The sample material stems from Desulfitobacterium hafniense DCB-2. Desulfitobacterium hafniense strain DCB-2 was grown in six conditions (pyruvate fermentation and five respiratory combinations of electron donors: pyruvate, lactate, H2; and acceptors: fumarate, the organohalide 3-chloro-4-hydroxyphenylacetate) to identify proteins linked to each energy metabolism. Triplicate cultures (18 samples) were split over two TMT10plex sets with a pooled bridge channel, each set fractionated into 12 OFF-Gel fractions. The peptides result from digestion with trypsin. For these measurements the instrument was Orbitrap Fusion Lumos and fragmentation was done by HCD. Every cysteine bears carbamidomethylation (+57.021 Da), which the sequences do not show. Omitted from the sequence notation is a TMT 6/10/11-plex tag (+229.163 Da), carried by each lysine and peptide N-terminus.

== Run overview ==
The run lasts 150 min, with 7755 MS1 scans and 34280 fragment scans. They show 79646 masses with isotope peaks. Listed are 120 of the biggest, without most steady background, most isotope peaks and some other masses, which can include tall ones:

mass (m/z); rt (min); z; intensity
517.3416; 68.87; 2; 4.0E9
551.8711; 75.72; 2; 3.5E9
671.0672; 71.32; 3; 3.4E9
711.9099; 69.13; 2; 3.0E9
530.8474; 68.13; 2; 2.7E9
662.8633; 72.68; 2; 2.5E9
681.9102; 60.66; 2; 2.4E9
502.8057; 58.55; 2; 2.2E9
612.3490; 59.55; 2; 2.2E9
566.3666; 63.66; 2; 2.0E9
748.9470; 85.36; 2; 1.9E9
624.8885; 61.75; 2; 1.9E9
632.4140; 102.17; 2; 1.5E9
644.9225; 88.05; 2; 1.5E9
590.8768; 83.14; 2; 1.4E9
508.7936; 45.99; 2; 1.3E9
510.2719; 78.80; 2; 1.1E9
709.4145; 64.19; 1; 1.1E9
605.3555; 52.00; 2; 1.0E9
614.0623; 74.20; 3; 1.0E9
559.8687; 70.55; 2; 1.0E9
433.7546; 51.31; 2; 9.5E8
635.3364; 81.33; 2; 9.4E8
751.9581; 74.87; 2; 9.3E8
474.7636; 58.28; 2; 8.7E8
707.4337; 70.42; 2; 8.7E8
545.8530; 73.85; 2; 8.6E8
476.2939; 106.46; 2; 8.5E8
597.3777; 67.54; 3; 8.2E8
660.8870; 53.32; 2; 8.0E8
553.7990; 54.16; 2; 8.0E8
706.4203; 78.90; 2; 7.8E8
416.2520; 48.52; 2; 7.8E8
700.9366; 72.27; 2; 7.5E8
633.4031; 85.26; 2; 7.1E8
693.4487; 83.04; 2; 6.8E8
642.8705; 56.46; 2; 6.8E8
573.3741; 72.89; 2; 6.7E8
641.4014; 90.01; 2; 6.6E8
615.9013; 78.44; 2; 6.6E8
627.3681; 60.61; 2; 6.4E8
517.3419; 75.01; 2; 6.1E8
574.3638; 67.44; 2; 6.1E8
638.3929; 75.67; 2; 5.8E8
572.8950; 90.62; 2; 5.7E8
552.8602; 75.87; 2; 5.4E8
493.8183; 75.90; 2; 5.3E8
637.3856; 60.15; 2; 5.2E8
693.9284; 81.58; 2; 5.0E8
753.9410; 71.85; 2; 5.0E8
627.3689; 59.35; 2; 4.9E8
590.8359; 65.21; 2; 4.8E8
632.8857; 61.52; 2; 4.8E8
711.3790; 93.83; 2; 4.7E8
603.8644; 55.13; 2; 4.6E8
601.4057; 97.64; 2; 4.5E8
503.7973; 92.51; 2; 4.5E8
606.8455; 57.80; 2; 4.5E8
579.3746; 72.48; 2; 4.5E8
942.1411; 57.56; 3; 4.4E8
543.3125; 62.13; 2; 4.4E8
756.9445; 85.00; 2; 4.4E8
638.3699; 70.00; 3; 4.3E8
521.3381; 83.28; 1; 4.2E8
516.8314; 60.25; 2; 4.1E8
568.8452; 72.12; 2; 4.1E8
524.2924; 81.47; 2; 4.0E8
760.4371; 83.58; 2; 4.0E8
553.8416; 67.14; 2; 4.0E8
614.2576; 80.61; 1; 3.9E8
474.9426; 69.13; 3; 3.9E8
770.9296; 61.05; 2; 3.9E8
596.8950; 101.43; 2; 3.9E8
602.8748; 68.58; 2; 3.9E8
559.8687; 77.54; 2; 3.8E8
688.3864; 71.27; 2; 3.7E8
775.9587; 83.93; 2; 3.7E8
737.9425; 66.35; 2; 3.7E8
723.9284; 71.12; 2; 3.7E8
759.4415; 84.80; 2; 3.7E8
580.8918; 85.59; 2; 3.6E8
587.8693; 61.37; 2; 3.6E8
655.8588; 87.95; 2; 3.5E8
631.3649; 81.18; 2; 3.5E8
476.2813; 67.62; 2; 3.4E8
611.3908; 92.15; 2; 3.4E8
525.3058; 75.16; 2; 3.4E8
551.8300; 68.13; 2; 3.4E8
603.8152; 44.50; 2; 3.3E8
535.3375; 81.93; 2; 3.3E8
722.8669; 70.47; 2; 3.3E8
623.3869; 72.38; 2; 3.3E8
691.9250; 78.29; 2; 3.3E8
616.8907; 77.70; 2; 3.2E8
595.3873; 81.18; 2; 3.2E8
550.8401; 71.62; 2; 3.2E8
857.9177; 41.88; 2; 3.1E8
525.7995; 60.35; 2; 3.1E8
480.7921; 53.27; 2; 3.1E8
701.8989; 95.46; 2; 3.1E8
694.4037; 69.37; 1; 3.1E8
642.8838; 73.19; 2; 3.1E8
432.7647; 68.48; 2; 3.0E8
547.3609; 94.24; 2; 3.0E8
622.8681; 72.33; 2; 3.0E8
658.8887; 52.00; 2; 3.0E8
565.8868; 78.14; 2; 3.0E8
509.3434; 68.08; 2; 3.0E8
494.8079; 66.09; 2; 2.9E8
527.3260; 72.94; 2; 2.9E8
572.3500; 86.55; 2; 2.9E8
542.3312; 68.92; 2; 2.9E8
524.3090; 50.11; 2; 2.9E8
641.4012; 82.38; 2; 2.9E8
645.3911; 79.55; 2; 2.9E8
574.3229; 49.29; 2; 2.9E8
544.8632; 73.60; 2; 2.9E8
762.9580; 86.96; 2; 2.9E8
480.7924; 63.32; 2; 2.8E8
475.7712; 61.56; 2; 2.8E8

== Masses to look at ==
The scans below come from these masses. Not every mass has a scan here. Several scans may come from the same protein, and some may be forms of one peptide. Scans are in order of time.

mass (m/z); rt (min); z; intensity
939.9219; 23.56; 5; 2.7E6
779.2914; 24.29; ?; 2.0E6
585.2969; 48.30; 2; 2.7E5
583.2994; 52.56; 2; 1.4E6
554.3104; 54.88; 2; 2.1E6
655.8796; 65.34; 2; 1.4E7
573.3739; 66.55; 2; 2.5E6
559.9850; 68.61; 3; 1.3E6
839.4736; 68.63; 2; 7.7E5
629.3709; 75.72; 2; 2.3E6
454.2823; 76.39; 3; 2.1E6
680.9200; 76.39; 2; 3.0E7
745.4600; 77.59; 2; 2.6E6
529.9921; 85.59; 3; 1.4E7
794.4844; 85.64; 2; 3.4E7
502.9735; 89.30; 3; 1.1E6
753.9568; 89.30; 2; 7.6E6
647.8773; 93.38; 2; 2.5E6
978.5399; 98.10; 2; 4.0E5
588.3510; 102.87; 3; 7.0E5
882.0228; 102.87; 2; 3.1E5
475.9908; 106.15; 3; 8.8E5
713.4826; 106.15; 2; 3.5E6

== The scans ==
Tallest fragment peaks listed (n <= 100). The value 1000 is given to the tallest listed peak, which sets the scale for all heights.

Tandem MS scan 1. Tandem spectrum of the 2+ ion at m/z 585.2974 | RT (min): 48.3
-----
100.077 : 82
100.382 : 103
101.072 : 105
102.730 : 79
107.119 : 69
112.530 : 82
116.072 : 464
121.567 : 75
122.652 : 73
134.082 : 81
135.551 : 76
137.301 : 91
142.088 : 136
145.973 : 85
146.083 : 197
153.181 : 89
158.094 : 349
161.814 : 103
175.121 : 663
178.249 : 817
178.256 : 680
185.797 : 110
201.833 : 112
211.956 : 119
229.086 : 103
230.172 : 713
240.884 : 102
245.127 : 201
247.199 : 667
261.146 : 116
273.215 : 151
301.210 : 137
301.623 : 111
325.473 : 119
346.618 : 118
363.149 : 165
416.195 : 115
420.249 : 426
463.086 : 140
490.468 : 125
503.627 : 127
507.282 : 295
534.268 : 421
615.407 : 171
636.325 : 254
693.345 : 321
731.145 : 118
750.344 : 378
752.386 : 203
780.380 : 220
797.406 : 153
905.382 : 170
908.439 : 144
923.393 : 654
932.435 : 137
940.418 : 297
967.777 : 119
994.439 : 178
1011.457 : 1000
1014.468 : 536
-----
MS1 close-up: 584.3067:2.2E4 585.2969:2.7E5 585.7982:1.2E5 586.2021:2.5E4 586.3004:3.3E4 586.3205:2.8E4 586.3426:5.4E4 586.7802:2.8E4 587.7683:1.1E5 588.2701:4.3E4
Fragment ions:
imm. Q: 101.072
y1-NH3: 158.094
y1: 175.121
tag ion: 230.172
y2-NH3: 245.127
b1: 420.249
b2: 507.282
y5: 534.268
b3: 636.325
b4: 693.345
y7: 750.344
a5: 752.386
b5: 780.380
b6: 908.439
Call: W(kyn)SEGSQSR
Assignment confidence: 0.90
From: GmrSD restriction endonucleases N-terminal domain-containing protein (Dhaf_0643, B8FVS2)

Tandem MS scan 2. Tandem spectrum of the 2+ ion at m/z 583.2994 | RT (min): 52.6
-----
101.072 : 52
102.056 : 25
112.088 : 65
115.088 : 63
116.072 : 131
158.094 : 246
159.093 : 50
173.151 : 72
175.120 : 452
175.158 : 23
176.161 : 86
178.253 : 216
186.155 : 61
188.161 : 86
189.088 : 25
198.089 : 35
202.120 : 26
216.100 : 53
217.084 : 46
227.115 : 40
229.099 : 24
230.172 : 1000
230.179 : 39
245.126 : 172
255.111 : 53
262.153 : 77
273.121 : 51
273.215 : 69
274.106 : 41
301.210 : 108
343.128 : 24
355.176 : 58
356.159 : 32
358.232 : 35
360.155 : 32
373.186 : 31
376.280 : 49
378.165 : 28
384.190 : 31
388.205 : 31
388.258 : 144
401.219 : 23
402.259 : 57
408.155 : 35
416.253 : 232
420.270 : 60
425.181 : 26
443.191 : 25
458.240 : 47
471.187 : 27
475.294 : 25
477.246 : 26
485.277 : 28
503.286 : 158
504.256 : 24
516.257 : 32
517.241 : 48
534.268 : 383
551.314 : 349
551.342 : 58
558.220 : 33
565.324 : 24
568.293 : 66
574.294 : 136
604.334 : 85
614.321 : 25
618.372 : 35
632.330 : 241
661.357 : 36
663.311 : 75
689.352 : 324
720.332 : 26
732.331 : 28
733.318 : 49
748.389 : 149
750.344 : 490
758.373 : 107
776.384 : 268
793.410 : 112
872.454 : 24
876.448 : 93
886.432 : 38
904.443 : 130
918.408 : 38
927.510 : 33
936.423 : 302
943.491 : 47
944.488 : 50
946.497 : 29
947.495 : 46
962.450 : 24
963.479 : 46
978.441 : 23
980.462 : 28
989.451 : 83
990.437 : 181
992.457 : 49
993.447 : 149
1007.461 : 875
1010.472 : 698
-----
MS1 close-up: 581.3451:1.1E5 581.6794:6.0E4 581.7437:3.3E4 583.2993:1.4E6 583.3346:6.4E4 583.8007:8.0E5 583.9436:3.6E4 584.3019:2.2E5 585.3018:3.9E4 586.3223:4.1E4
Compared with scan 1, this peptide measures about 4.00 Da lighter. Recurring here: scan 1's y1, y5 and y7. Moved by the same mass: scan 1's b1 to 416.253, b2 to 503.286, b3 to 632.330, b4 to 689.352, b5 to 776.384.
Fragment ions:
imm. Q: 101.072
imm. E: 102.056
imm. R-NH3: 112.088
y1-NH3: 158.094
imm. W: 159.093
y1: 175.120
tag ion: 230.172
y2-NH3: 245.126
int GSQ-H2O: 255.111
y2: 262.153
int GSQ: 273.121
int SEG: 274.106
int GSQS: 360.155
y3-NH3: 373.186
a1: 388.258
b1: 416.253
a2: 475.294
y4: 477.246
b2-H2O: 485.277
b2: 503.286
y5-H2O: 516.257
y5-NH3: 517.241
y5: 534.268
p-H2O++: 574.294
a3: 604.334
b3-H2O: 614.321
b3: 632.330
a4: 661.357
y6: 663.311
b4: 689.352
y7-H2O: 732.331
y7-NH3: 733.318
a5: 748.389
y7: 750.344
b5-H2O: 758.373
b5: 776.384
a6: 876.448
b6-H2O: 886.432
b6: 904.443
Call: WSEGSQSR
Assignment confidence: 0.99
From: GmrSD restriction endonucleases N-terminal domain-containing protein (Dhaf_0643, B8FVS2)

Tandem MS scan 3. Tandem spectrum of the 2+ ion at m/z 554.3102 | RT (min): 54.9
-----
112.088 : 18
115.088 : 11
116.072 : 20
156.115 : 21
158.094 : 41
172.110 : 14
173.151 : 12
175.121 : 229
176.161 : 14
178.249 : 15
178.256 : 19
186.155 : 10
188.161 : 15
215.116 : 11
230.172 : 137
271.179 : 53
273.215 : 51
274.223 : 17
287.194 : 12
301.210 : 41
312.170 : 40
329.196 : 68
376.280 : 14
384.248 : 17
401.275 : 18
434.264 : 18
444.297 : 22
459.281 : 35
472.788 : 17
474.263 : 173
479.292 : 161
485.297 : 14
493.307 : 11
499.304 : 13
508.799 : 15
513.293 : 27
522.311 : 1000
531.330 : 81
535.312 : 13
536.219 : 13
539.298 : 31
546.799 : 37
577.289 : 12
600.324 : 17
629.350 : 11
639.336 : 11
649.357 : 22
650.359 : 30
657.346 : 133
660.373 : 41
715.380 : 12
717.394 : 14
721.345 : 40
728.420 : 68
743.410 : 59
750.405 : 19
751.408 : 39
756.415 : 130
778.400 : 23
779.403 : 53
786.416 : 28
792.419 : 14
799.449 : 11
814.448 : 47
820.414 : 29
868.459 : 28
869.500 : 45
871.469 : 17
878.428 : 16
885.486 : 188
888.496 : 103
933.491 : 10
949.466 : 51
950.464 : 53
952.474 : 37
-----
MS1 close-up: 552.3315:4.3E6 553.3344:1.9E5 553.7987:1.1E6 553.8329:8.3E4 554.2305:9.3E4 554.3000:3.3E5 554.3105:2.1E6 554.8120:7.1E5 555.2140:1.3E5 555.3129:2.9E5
Fragment ions:
imm. R-NH3: 112.088
y1-NH3: 158.094
y1: 175.121
tag ion: 230.172
y2-NH3: 271.179
a1: 273.215
b1: 301.210
b2-CH4SO: 384.248
y4: 444.297
b3-CH4SO: 513.293
p-CH4SO++: 522.311
y5: 531.330
b3: 577.289
b4-CH4SO: 600.324
b5-CH4SO: 657.346
y6: 660.373
b5: 721.345
y7-CH4SO: 743.410
b6-CH4SO: 756.415
a6: 792.419
b6: 820.414
b7-CH4SO: 869.500
Call: AM(ox)ESGVLR
Assignment confidence: 0.99
From: Acyl-CoA dehydrogenase domain protein (Dhaf_4530, B8FWN3)

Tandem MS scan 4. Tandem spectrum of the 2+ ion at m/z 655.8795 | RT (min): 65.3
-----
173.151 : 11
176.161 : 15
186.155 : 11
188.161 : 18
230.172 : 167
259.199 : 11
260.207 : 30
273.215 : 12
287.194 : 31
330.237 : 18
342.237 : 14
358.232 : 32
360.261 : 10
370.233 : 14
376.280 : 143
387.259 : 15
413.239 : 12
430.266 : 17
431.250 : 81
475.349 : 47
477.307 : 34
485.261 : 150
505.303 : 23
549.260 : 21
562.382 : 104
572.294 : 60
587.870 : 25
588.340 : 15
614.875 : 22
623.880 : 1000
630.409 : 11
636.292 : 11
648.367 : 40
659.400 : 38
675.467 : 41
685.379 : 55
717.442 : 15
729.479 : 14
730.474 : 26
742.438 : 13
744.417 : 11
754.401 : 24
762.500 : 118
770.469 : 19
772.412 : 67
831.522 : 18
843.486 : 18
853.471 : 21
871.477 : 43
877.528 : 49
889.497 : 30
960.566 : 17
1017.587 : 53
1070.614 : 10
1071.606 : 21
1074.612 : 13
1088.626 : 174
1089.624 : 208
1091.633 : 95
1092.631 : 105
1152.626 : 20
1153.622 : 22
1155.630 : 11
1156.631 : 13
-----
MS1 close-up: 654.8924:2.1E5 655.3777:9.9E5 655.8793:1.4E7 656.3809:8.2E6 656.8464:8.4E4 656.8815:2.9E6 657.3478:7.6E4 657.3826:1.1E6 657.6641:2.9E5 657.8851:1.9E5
Fragment ions:
tag ion: 230.172
a1: 259.199
b1: 287.194
b2-CH4SO: 370.233
y1: 376.280
y6-H2O++: 430.266
y2: 475.349
b3-CH4SO: 485.261
b3: 549.260
y3: 562.382
b4-CH4SO: 572.294
p-CH4SO++: 623.880
b4: 636.292
y4: 675.467
b5-CH4SO: 685.379
y5: 762.500
b6-CH4SO: 772.412
b7-CH4SO: 871.477
y6: 877.528
y7-CH4SO: 960.566
Call: GM(ox)DSISVK
Assignment confidence: 0.99
From: Large ribosomal subunit protein bL25 (rplY, B8FW28)

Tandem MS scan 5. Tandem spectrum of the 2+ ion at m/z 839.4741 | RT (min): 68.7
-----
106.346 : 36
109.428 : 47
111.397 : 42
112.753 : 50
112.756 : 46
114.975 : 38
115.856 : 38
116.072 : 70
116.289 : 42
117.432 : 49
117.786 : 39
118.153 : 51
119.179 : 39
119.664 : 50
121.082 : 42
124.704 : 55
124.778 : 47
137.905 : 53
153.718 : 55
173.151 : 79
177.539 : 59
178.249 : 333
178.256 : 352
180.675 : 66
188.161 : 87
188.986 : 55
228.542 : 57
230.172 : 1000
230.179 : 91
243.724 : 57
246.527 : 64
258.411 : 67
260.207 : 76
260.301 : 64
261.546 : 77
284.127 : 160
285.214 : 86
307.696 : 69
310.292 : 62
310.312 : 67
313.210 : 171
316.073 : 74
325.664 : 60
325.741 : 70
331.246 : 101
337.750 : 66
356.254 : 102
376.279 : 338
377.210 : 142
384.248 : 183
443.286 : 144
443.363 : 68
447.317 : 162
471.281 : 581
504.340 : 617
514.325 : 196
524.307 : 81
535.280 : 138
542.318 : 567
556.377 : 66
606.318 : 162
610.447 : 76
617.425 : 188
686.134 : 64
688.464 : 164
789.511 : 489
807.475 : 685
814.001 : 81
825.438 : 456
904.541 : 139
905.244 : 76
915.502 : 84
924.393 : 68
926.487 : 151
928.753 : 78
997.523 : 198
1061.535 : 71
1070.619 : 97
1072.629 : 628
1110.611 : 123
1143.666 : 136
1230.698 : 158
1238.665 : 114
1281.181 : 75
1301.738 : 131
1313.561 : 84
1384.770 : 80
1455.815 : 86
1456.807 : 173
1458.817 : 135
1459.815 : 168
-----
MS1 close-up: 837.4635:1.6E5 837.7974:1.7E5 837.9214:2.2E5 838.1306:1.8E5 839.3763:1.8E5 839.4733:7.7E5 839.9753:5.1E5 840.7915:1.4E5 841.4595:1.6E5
Fragment ions:
tag ion: 230.172
int PAD: 284.127
y1: 376.279
b1: 377.210
b2-CH4SO: 384.248
y2: 447.317
b3-CH4SO: 471.281
y3: 504.340
b3: 535.280
b4-CH4SO: 542.318
b4: 606.318
y4: 617.425
y5: 688.464
y6: 789.511
p-CH4SO++: 807.475
b7-CH4SO: 825.438
y7: 904.541
b8-CH4SO: 926.487
b9-CH4SO: 997.523
y9: 1072.629
b10-CH4SO: 1110.611
y10: 1143.666
y11: 1230.698
b12-CH4SO: 1238.665
y12: 1301.738
Call: M(ox)ASAPADTALGAK
Assignment confidence: 0.99
From: Uncharacterized protein (Dhaf_2823, B8FXC8)

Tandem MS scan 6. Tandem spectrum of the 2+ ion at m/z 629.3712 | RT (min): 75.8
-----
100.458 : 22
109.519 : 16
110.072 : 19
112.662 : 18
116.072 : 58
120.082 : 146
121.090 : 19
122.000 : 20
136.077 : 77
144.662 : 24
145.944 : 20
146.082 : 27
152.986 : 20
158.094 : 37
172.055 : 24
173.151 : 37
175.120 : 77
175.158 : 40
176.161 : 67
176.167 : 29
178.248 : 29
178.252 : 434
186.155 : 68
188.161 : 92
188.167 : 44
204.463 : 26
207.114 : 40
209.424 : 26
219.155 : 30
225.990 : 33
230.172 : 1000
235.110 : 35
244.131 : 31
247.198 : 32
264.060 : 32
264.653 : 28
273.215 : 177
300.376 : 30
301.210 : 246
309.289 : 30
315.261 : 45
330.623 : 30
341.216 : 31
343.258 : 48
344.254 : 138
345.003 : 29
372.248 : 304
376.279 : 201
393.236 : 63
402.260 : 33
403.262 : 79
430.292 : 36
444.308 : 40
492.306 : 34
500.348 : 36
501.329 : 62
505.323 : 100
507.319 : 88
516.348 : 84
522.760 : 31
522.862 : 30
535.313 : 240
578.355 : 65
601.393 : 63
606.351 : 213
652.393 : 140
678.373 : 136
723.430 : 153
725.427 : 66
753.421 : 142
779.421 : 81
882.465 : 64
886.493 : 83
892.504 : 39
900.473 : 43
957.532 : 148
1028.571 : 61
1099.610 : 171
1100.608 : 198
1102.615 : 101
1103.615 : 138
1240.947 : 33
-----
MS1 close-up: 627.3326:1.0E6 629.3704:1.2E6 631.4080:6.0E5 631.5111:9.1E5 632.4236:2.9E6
Fragment ions:
imm. F: 120.082
imm. Y: 136.077
tag ion: 230.172
a1: 273.215
b1: 301.210
a2: 344.254
b2: 372.248
y1: 376.279
y2: 505.323
a3: 507.319
b3: 535.313
a4: 578.355
b4: 606.351
y3: 652.393
y4: 723.430
a5: 725.427
b5: 753.421
b6: 882.465
y5: 886.493
y6: 957.532
Call: AAYAFEK
Assignment confidence: 0.99
From: Glutamyl-tRNA(Gln) amidotransferase subunit A (gatA, B8FP46)

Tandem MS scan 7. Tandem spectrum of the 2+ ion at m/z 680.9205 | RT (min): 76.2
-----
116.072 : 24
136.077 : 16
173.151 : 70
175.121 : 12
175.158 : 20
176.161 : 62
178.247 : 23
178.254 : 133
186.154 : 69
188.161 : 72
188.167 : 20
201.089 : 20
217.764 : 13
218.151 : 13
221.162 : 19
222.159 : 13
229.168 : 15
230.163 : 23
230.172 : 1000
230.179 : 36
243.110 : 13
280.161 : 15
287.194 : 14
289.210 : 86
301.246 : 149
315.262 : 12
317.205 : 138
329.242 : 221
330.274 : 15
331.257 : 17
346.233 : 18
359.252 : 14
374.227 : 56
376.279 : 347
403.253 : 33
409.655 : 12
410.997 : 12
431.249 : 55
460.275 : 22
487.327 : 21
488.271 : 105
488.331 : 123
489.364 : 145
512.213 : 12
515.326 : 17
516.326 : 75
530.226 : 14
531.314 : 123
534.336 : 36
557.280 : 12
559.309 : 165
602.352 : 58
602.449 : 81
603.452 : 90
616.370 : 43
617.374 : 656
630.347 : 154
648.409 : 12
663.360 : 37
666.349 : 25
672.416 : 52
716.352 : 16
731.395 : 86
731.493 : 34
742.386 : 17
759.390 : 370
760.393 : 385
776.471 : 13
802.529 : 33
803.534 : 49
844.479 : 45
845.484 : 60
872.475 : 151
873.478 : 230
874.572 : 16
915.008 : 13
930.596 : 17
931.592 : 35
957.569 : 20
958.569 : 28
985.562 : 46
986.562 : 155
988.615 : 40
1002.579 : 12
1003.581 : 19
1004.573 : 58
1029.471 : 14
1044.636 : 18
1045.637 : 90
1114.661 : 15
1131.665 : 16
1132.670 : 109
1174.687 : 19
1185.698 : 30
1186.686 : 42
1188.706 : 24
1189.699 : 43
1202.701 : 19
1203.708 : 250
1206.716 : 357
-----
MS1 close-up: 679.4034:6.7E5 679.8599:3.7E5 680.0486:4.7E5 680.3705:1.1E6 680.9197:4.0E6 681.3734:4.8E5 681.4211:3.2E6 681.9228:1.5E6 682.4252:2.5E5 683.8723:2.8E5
Fragment ions:
tag ion: 230.172
int GGGA: 243.110
a1: 289.210
b1: 317.205
a2: 346.233
y1-NH3: 359.252
b2: 374.227
y1: 376.279
a3: 403.253
b3: 431.249
a4: 460.275
b4: 488.271
y2: 489.364
a5: 531.314
b5: 559.309
a6: 602.352
y3: 602.449
b6: 630.347
a7: 731.395
y4: 731.493
b7: 759.390
y5: 802.529
a8: 844.479
b8: 872.475
y7: 930.596
a9: 957.569
b9: 985.562
y9: 1044.636
Call: SGGGAAELLK
Assignment confidence: 0.99
From: L-lactate permease (Dhaf_3391, B8G2Q9)

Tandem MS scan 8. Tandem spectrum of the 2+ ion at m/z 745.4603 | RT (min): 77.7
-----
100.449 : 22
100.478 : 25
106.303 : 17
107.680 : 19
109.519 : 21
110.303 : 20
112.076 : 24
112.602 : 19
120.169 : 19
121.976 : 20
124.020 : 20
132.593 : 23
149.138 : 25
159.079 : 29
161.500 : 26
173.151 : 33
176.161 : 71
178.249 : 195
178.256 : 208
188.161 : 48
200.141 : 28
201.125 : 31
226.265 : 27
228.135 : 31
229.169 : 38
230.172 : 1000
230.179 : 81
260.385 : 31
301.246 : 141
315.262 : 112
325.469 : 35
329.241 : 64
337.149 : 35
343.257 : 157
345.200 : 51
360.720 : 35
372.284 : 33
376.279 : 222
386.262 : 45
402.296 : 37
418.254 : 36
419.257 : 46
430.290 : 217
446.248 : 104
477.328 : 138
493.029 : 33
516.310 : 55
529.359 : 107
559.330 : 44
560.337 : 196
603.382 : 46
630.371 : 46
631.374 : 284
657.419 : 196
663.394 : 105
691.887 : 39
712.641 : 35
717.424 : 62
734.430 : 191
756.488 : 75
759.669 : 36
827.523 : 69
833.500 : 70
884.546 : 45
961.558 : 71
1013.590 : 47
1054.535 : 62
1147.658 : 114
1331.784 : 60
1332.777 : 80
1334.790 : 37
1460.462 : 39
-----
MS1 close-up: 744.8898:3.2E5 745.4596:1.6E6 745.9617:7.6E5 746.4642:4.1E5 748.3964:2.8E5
Fragment ions:
int VAG: 228.135
tag ion: 230.172
a1: 315.262
b1: 343.257
y1: 376.279
a2: 402.296
b2: 430.290
y2: 477.328
b3: 529.359
b4: 657.419
y4: 663.394
y5: 734.430
b5: 756.488
b6: 827.523
y6: 833.500
b7: 884.546
y7: 961.558
b8: 1013.590
y9: 1147.658
Call: ISVQVAGETK
Assignment confidence: 0.99
From: Large ribosomal subunit protein bL25 (rplY, B8FW28)

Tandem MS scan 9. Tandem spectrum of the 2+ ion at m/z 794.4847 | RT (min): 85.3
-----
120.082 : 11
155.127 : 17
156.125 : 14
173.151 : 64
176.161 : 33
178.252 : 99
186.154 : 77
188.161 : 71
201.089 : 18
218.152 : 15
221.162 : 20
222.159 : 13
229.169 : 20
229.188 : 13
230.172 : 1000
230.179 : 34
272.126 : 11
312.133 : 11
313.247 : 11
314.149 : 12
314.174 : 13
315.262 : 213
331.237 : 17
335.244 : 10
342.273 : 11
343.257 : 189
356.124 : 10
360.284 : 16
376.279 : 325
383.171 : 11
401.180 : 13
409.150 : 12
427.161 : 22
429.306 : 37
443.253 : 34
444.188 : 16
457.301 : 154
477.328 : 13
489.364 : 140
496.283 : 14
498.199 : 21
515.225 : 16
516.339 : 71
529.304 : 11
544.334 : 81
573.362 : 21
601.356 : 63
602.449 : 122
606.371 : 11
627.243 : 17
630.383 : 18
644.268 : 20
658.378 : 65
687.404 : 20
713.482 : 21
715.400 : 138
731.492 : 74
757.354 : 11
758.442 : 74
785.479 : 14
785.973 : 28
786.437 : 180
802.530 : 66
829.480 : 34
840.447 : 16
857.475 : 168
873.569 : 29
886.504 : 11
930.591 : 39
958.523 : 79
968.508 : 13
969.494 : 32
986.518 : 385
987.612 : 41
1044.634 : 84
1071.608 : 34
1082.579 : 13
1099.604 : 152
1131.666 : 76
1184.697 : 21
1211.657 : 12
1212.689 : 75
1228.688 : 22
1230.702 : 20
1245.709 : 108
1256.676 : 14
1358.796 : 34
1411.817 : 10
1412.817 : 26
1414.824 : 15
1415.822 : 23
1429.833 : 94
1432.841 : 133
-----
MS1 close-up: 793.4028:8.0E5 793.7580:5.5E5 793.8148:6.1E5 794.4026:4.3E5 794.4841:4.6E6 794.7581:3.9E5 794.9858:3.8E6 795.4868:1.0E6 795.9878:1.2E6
Against scan 7, the neutral mass is about 227.13 Da heavier. Shared peaks include scan 7's y1, y2, y3, y4, y5, y7 and y9. Moved by the same mass: that scan's b1 to 544.334 (b3 here), b2 to 601.356 (b4 here), b3 to 658.378 (b5 here), b4 to 715.400 (b6 here), b5 to 786.437 (b7 here).
Fragment ions:
int AE: 201.089
tag ion: 230.172
int AAE: 272.126
int AEL: 314.174
a1: 315.262
b1: 343.257
y1: 376.279
a2: 429.306
b2: 457.301
y2: 489.364
a3: 516.339
b3: 544.334
a4: 573.362
b4: 601.356
y3: 602.449
a5: 630.383
b5: 658.378
a6: 687.404
y4-H2O: 713.482
b6: 715.400
y4: 731.492
a7: 758.442
p-H2O++: 785.479
p-NH3++: 785.973
b7: 786.437
y5: 802.530
a8: 829.480
b8-NH3: 840.447
b8: 857.475
y6: 873.569
y7: 930.591
a9: 958.523
b9-H2O: 968.508
b9-NH3: 969.494
b9: 986.518
y8: 987.612
y9: 1044.634
a10: 1071.608
b10-NH3: 1082.579
b10: 1099.604
y10: 1131.666
a11: 1184.697
b11: 1212.689
y11-NH3: 1228.688
y11: 1245.709
Call: INSGGGAAELLK
Assignment confidence: 0.99
From: L-lactate permease (Dhaf_3391, B8G2Q9)

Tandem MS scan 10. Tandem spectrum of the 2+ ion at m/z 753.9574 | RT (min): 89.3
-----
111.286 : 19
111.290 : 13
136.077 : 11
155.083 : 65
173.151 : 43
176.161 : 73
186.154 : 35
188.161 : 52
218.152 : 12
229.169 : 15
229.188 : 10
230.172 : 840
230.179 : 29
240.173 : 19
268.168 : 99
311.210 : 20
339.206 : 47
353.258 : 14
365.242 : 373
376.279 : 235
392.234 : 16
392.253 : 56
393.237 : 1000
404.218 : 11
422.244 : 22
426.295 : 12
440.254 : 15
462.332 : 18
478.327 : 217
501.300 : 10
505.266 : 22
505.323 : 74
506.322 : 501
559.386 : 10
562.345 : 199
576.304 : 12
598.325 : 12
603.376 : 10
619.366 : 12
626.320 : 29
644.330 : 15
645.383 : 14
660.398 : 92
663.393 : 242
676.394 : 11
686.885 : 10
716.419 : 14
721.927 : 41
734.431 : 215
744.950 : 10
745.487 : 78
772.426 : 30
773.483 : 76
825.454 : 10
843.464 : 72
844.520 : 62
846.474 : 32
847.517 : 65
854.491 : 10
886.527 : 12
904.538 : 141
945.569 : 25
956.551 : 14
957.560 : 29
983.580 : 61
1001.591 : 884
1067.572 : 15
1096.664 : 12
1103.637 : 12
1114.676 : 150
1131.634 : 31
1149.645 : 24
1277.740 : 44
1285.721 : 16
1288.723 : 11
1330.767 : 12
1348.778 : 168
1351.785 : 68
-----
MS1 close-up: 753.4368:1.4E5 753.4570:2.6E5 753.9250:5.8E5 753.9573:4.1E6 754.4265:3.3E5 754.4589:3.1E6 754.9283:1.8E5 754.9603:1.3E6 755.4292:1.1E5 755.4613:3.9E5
Fragment ions:
imm. Y: 136.077
int PG: 155.083
tag ion: 230.172
int LPG: 268.168
int PGLA: 339.206
a1: 365.242
y1: 376.279
b1: 393.237
int PGLAT: 440.254
a2: 478.327
y8++: 501.300
y2: 505.323
b2: 506.322
y3: 562.345
b3: 603.376
y4-H2O: 645.383
b4: 660.398
y4: 663.393
y5-H2O: 716.419
y5: 734.431
p-H2O++: 744.950
a5: 745.487
b5: 773.483
b6: 844.520
y6: 847.517
y7-H2O: 886.527
y7: 904.538
b7: 945.569
y8-H2O: 983.580
y8: 1001.591
y9-H2O: 1096.664
a9: 1103.637
y9: 1114.676
b9: 1131.634
Call: YLPGLATGEK
Assignment confidence: 0.99
From: Acyl-CoA dehydrogenase domain protein (Dhaf_4530, B8FWN3)

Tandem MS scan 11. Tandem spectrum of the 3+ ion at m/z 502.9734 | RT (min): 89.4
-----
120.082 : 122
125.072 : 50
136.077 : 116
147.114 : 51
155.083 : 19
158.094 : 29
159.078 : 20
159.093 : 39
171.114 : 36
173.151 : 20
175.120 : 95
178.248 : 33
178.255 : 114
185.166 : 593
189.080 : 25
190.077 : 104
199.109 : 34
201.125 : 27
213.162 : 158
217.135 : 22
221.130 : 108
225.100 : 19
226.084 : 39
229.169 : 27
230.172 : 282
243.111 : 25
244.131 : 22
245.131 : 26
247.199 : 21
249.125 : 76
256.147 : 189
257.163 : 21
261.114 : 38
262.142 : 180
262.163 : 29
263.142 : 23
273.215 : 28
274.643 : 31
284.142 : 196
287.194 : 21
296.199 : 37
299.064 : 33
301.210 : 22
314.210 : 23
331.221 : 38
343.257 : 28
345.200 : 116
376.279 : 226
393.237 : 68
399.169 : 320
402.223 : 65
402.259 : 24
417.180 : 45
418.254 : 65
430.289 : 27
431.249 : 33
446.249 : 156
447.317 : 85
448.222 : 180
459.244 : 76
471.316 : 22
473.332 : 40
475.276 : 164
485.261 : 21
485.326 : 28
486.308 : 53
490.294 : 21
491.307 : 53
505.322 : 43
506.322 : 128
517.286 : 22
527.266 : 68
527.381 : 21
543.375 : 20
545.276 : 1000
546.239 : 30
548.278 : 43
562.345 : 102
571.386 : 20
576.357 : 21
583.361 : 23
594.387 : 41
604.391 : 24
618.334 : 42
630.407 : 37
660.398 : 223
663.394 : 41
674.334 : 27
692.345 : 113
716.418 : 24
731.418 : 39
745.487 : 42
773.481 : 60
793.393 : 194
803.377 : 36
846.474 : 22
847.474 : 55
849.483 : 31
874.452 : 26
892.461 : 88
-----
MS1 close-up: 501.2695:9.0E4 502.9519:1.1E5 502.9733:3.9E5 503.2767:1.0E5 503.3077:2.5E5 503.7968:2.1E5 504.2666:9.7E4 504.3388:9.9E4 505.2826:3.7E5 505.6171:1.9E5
The same neutral mass as scan 10, at another charge and at about the same time. Recurring here: scan 10's b1, b2, b4, b5, y1, y2, y3 and y4.
Fragment ions:
imm. Y: 136.077
tag ion: 230.172
y1: 376.279
b1: 393.237
y2: 505.322
b2: 506.322
y3: 562.345
b4: 660.398
y4: 663.394
y5-H2O: 716.418
a5: 745.487
b5: 773.481
Call: YLPGLATGEK
Assignment confidence: 0.90
From: Acyl-CoA dehydrogenase domain protein (Dhaf_4530, B8FWN3)

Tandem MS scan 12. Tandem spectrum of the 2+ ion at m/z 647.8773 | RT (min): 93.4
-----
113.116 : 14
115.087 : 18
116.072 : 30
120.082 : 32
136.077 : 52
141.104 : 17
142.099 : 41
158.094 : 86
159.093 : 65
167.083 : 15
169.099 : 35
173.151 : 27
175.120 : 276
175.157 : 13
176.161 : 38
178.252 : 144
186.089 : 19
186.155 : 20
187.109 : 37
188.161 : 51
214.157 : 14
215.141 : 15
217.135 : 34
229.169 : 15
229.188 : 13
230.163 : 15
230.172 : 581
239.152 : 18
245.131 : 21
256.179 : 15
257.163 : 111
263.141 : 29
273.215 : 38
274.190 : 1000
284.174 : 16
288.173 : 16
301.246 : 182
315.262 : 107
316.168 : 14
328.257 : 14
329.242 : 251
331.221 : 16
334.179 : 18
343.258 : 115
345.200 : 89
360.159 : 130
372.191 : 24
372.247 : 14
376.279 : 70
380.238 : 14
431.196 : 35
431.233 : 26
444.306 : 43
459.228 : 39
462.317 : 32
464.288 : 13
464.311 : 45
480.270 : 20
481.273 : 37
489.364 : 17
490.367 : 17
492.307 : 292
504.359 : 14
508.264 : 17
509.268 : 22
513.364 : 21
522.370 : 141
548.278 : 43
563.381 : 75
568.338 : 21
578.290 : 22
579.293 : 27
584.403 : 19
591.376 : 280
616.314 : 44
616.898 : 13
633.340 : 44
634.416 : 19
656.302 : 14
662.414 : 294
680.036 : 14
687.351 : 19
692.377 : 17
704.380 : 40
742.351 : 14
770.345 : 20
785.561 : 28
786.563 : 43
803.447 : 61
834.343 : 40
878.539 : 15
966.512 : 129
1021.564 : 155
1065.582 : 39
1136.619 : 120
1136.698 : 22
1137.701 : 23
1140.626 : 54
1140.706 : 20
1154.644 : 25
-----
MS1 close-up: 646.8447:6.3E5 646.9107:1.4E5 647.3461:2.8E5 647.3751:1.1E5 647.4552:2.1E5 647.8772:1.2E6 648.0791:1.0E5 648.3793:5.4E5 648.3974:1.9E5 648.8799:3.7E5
Fragment ions:
imm. F: 120.082
imm. Y: 136.077
int AP-CO: 141.104
y1-NH3: 158.094
int AP: 169.099
y1: 175.120
int PF-CO: 217.135
tag ion: 230.172
int PF: 245.131
y2-H2O: 256.179
y2-NH3: 257.163
int YV: 263.141
y2: 274.190
a1: 301.246
int APF: 316.168
b1: 329.242
int YVA: 334.179
int PFD: 360.159
y3-NH3: 372.191
int APFD: 431.196
int YVAP: 431.233
int PFDV: 459.228
a2: 464.311
b2: 492.307
a3: 563.381
b3: 591.376
y5-NH3: 616.314
y5: 633.340
a4: 634.416
b4: 662.414
y6-NH3: 687.351
y6: 704.380
y7: 803.447
y8: 966.512
b7: 1021.564
Call: VYVAPFDVR
Assignment confidence: 0.99
From: Putative restriction endonuclease domain-containing protein (Dhaf_4198, B8FTW3)

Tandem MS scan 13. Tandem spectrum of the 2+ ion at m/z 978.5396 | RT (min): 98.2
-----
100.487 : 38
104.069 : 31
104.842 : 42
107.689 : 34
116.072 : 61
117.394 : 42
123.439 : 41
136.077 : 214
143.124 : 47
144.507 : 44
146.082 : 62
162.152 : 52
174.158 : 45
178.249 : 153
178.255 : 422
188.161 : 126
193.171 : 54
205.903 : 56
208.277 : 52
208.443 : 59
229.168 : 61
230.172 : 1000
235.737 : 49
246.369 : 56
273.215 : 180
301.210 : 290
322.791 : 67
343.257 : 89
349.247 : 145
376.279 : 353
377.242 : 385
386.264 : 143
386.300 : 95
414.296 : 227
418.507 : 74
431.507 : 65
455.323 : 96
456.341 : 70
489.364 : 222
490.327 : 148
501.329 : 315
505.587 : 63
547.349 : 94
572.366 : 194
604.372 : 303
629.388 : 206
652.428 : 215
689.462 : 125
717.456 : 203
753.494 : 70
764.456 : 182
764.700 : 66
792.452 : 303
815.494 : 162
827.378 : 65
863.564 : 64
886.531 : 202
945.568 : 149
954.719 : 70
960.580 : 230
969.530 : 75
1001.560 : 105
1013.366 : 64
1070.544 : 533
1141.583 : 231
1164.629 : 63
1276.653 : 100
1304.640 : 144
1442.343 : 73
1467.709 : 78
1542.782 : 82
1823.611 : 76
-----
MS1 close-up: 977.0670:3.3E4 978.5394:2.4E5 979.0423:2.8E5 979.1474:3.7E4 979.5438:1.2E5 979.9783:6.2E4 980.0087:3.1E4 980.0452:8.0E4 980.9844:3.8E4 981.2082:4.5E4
Fragment ions:
imm. Y: 136.077
tag ion: 230.172
a1: 273.215
b1: 301.210
y1: 376.279
a2: 386.300
b2: 414.296
y2: 489.364
b3: 501.329
b4: 572.366
b5: 629.388
y3: 652.428
a6: 764.456
b6: 792.452
y4: 815.494
y5: 886.531
p-H2O++: 969.530
y6: 1001.560
b8: 1070.544
b9: 1141.583
y7: 1164.629
a10: 1276.653
b10: 1304.640
b11: 1467.709
y11: 1542.782
Call: ALSAGYYDAYYLK
Assignment confidence: 0.99
From: Glutamyl-tRNA(Gln) amidotransferase subunit A (gatA, B8FP46)

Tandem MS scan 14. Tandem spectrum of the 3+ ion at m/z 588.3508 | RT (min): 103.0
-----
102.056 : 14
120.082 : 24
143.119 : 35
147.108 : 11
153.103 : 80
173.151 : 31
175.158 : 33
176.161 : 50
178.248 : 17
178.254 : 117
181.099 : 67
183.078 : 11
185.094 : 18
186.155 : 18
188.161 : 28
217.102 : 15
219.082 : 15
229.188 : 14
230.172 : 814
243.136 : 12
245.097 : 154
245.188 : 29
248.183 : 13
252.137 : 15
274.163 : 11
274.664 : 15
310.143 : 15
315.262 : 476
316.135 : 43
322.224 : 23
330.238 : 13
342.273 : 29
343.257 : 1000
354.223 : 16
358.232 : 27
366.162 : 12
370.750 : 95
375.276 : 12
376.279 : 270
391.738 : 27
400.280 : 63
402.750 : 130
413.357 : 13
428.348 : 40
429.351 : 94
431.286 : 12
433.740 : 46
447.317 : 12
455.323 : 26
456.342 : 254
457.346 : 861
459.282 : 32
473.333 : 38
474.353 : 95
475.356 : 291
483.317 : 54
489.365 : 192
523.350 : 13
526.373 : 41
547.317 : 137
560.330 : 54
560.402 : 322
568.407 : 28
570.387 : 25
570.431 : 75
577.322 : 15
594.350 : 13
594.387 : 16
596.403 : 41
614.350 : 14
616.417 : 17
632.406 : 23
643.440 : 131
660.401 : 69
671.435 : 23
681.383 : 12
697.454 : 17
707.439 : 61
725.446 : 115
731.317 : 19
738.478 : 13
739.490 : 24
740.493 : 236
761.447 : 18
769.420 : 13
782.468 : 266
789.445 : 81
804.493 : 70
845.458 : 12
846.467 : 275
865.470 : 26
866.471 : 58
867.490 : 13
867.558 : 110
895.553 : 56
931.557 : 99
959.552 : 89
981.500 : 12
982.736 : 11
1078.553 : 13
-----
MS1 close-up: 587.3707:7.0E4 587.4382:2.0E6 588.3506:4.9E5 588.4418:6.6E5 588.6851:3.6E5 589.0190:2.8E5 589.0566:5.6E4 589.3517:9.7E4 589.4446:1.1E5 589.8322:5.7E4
Fragment ions:
imm. E: 102.056
tag ion: 230.172
y2++: 245.188
a1: 315.262
int PM(ox)A: 316.135
y4-CH4SO++: 322.224
b1: 343.257
y4++: 354.223
y5-CH4SO++: 370.750
y1: 376.279
b2: 400.280
y5++: 402.750
b3-CH4SO: 483.317
y2: 489.365
b3: 547.317
y3: 560.402
b4-CH4SO: 596.403
a4: 632.406
y4-CH4SO: 643.440
b4: 660.401
y4: 707.439
b5-CH4SO: 725.446
y5-CH4SO: 740.493
a5: 761.447
b6-CH4SO: 782.468
b5: 789.445
y5: 804.493
b6: 846.467
b7-CH4SO: 895.553
a7: 931.557
b7: 959.552
Call: LGM(ox)LEGIPM(ox)ALK
Assignment confidence: 0.99
From: Glutamyl-tRNA(Gln) amidotransferase subunit A (gatA, B8FP46)

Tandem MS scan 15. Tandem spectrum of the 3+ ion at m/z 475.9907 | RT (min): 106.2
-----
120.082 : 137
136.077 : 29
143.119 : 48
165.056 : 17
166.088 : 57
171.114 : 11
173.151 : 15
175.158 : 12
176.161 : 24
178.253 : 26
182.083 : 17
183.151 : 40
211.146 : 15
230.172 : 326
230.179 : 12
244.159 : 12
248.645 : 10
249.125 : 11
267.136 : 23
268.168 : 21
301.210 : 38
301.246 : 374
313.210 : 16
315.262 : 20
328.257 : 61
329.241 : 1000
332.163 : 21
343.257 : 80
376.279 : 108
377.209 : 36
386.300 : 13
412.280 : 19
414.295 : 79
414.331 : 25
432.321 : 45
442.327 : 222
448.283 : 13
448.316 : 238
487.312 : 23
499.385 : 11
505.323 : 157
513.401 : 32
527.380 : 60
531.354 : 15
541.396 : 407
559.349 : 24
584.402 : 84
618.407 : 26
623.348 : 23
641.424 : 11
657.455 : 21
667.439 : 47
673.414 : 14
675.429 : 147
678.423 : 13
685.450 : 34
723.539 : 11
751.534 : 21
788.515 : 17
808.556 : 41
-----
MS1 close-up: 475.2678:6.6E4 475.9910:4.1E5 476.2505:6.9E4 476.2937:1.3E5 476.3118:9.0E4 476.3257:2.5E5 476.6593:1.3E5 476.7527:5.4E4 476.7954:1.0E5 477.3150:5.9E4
Fragment ions:
tag ion: 230.172
y2-H2O++: 244.159
int PIG: 268.168
a1: 315.262
b1: 343.257
y1: 376.279
a2: 414.331
b2: 442.327
y2-H2O: 487.312
y2: 505.323
a3: 513.401
b3: 541.396
y3: 618.407
y4: 675.429
a5: 723.539
b5: 751.534
y5: 788.515
b6: 808.556
Call: LVVPIGLEK
Assignment confidence: 0.99
From: Uncharacterized protein (Dhaf_2823, B8FXC8)

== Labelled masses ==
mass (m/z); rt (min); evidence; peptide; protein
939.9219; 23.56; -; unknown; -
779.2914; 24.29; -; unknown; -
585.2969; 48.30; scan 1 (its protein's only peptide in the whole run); W(kyn)SEGSQSR; GmrSD restriction endonucleases N-terminal domain-containing protein (B8FVS2) (rests on one peptide)
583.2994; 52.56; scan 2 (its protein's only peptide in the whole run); WSEGSQSR; GmrSD restriction endonucleases N-terminal domain-containing protein (B8FVS2) (rests on one peptide)
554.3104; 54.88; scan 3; AM(ox)ESGVLR; Acyl-CoA dehydrogenase domain protein (B8FWN3)
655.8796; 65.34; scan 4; GM(ox)DSISVK; rplY
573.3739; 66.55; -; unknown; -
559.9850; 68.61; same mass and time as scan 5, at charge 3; M(ox)ASAPADTALGAK; Uncharacterized protein (B8FXC8)
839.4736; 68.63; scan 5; M(ox)ASAPADTALGAK; Uncharacterized protein (B8FXC8)
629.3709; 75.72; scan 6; AAYAFEK; gatA
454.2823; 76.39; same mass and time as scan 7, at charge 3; SGGGAAELLK; L-lactate permease (B8G2Q9)
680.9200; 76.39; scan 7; SGGGAAELLK; L-lactate permease (B8G2Q9)
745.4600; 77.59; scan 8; ISVQVAGETK; rplY
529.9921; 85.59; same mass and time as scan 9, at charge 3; INSGGGAAELLK; L-lactate permease (B8G2Q9)
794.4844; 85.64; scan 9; INSGGGAAELLK; L-lactate permease (B8G2Q9)
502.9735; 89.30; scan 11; YLPGLATGEK; Acyl-CoA dehydrogenase domain protein (B8FWN3)
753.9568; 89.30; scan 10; YLPGLATGEK; Acyl-CoA dehydrogenase domain protein (B8FWN3)
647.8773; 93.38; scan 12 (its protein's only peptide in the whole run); VYVAPFDVR; Putative restriction endonuclease domain-containing protein (B8FTW3) (rests on one peptide)
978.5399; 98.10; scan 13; ALSAGYYDAYYLK; gatA
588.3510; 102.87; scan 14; LGM(ox)LEGIPM(ox)ALK; gatA
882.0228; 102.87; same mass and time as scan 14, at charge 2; LGM(ox)LEGIPM(ox)ALK; gatA
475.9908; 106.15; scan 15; LVVPIGLEK; Uncharacterized protein (B8FXC8)
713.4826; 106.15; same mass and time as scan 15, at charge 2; LVVPIGLEK; Uncharacterized protein (B8FXC8)

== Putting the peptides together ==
- Scans 3, 10 and 11: 2 peptides of Acyl-CoA dehydrogenase domain protein (Dhaf_4530, B8FWN3). These scans cover residues 133-142 and 497-504 of its 591 residues.
- Scans 4 and 8: 2 peptides of Large ribosomal subunit protein bL25 (rplY, B8FW28). These scans cover residues 32-39 and 58-67 of its 179 residues.
- Scans 5 and 15: 2 peptides of Uncharacterized protein (Dhaf_2823, B8FXC8). These scans cover residues 149-157 and 169-181 of its 250 residues.
- Scans 6, 13 and 14: 3 peptides of Glutamyl-tRNA(Gln) amidotransferase subunit A (gatA, B8FP46). These scans cover residues 68-79, 365-377 and 468-474 of its 491 residues.
- Scans 7 and 9: 2 peptides of L-lactate permease (Dhaf_3391, B8G2Q9). These scans cover residues 437-448 of its 623 residues.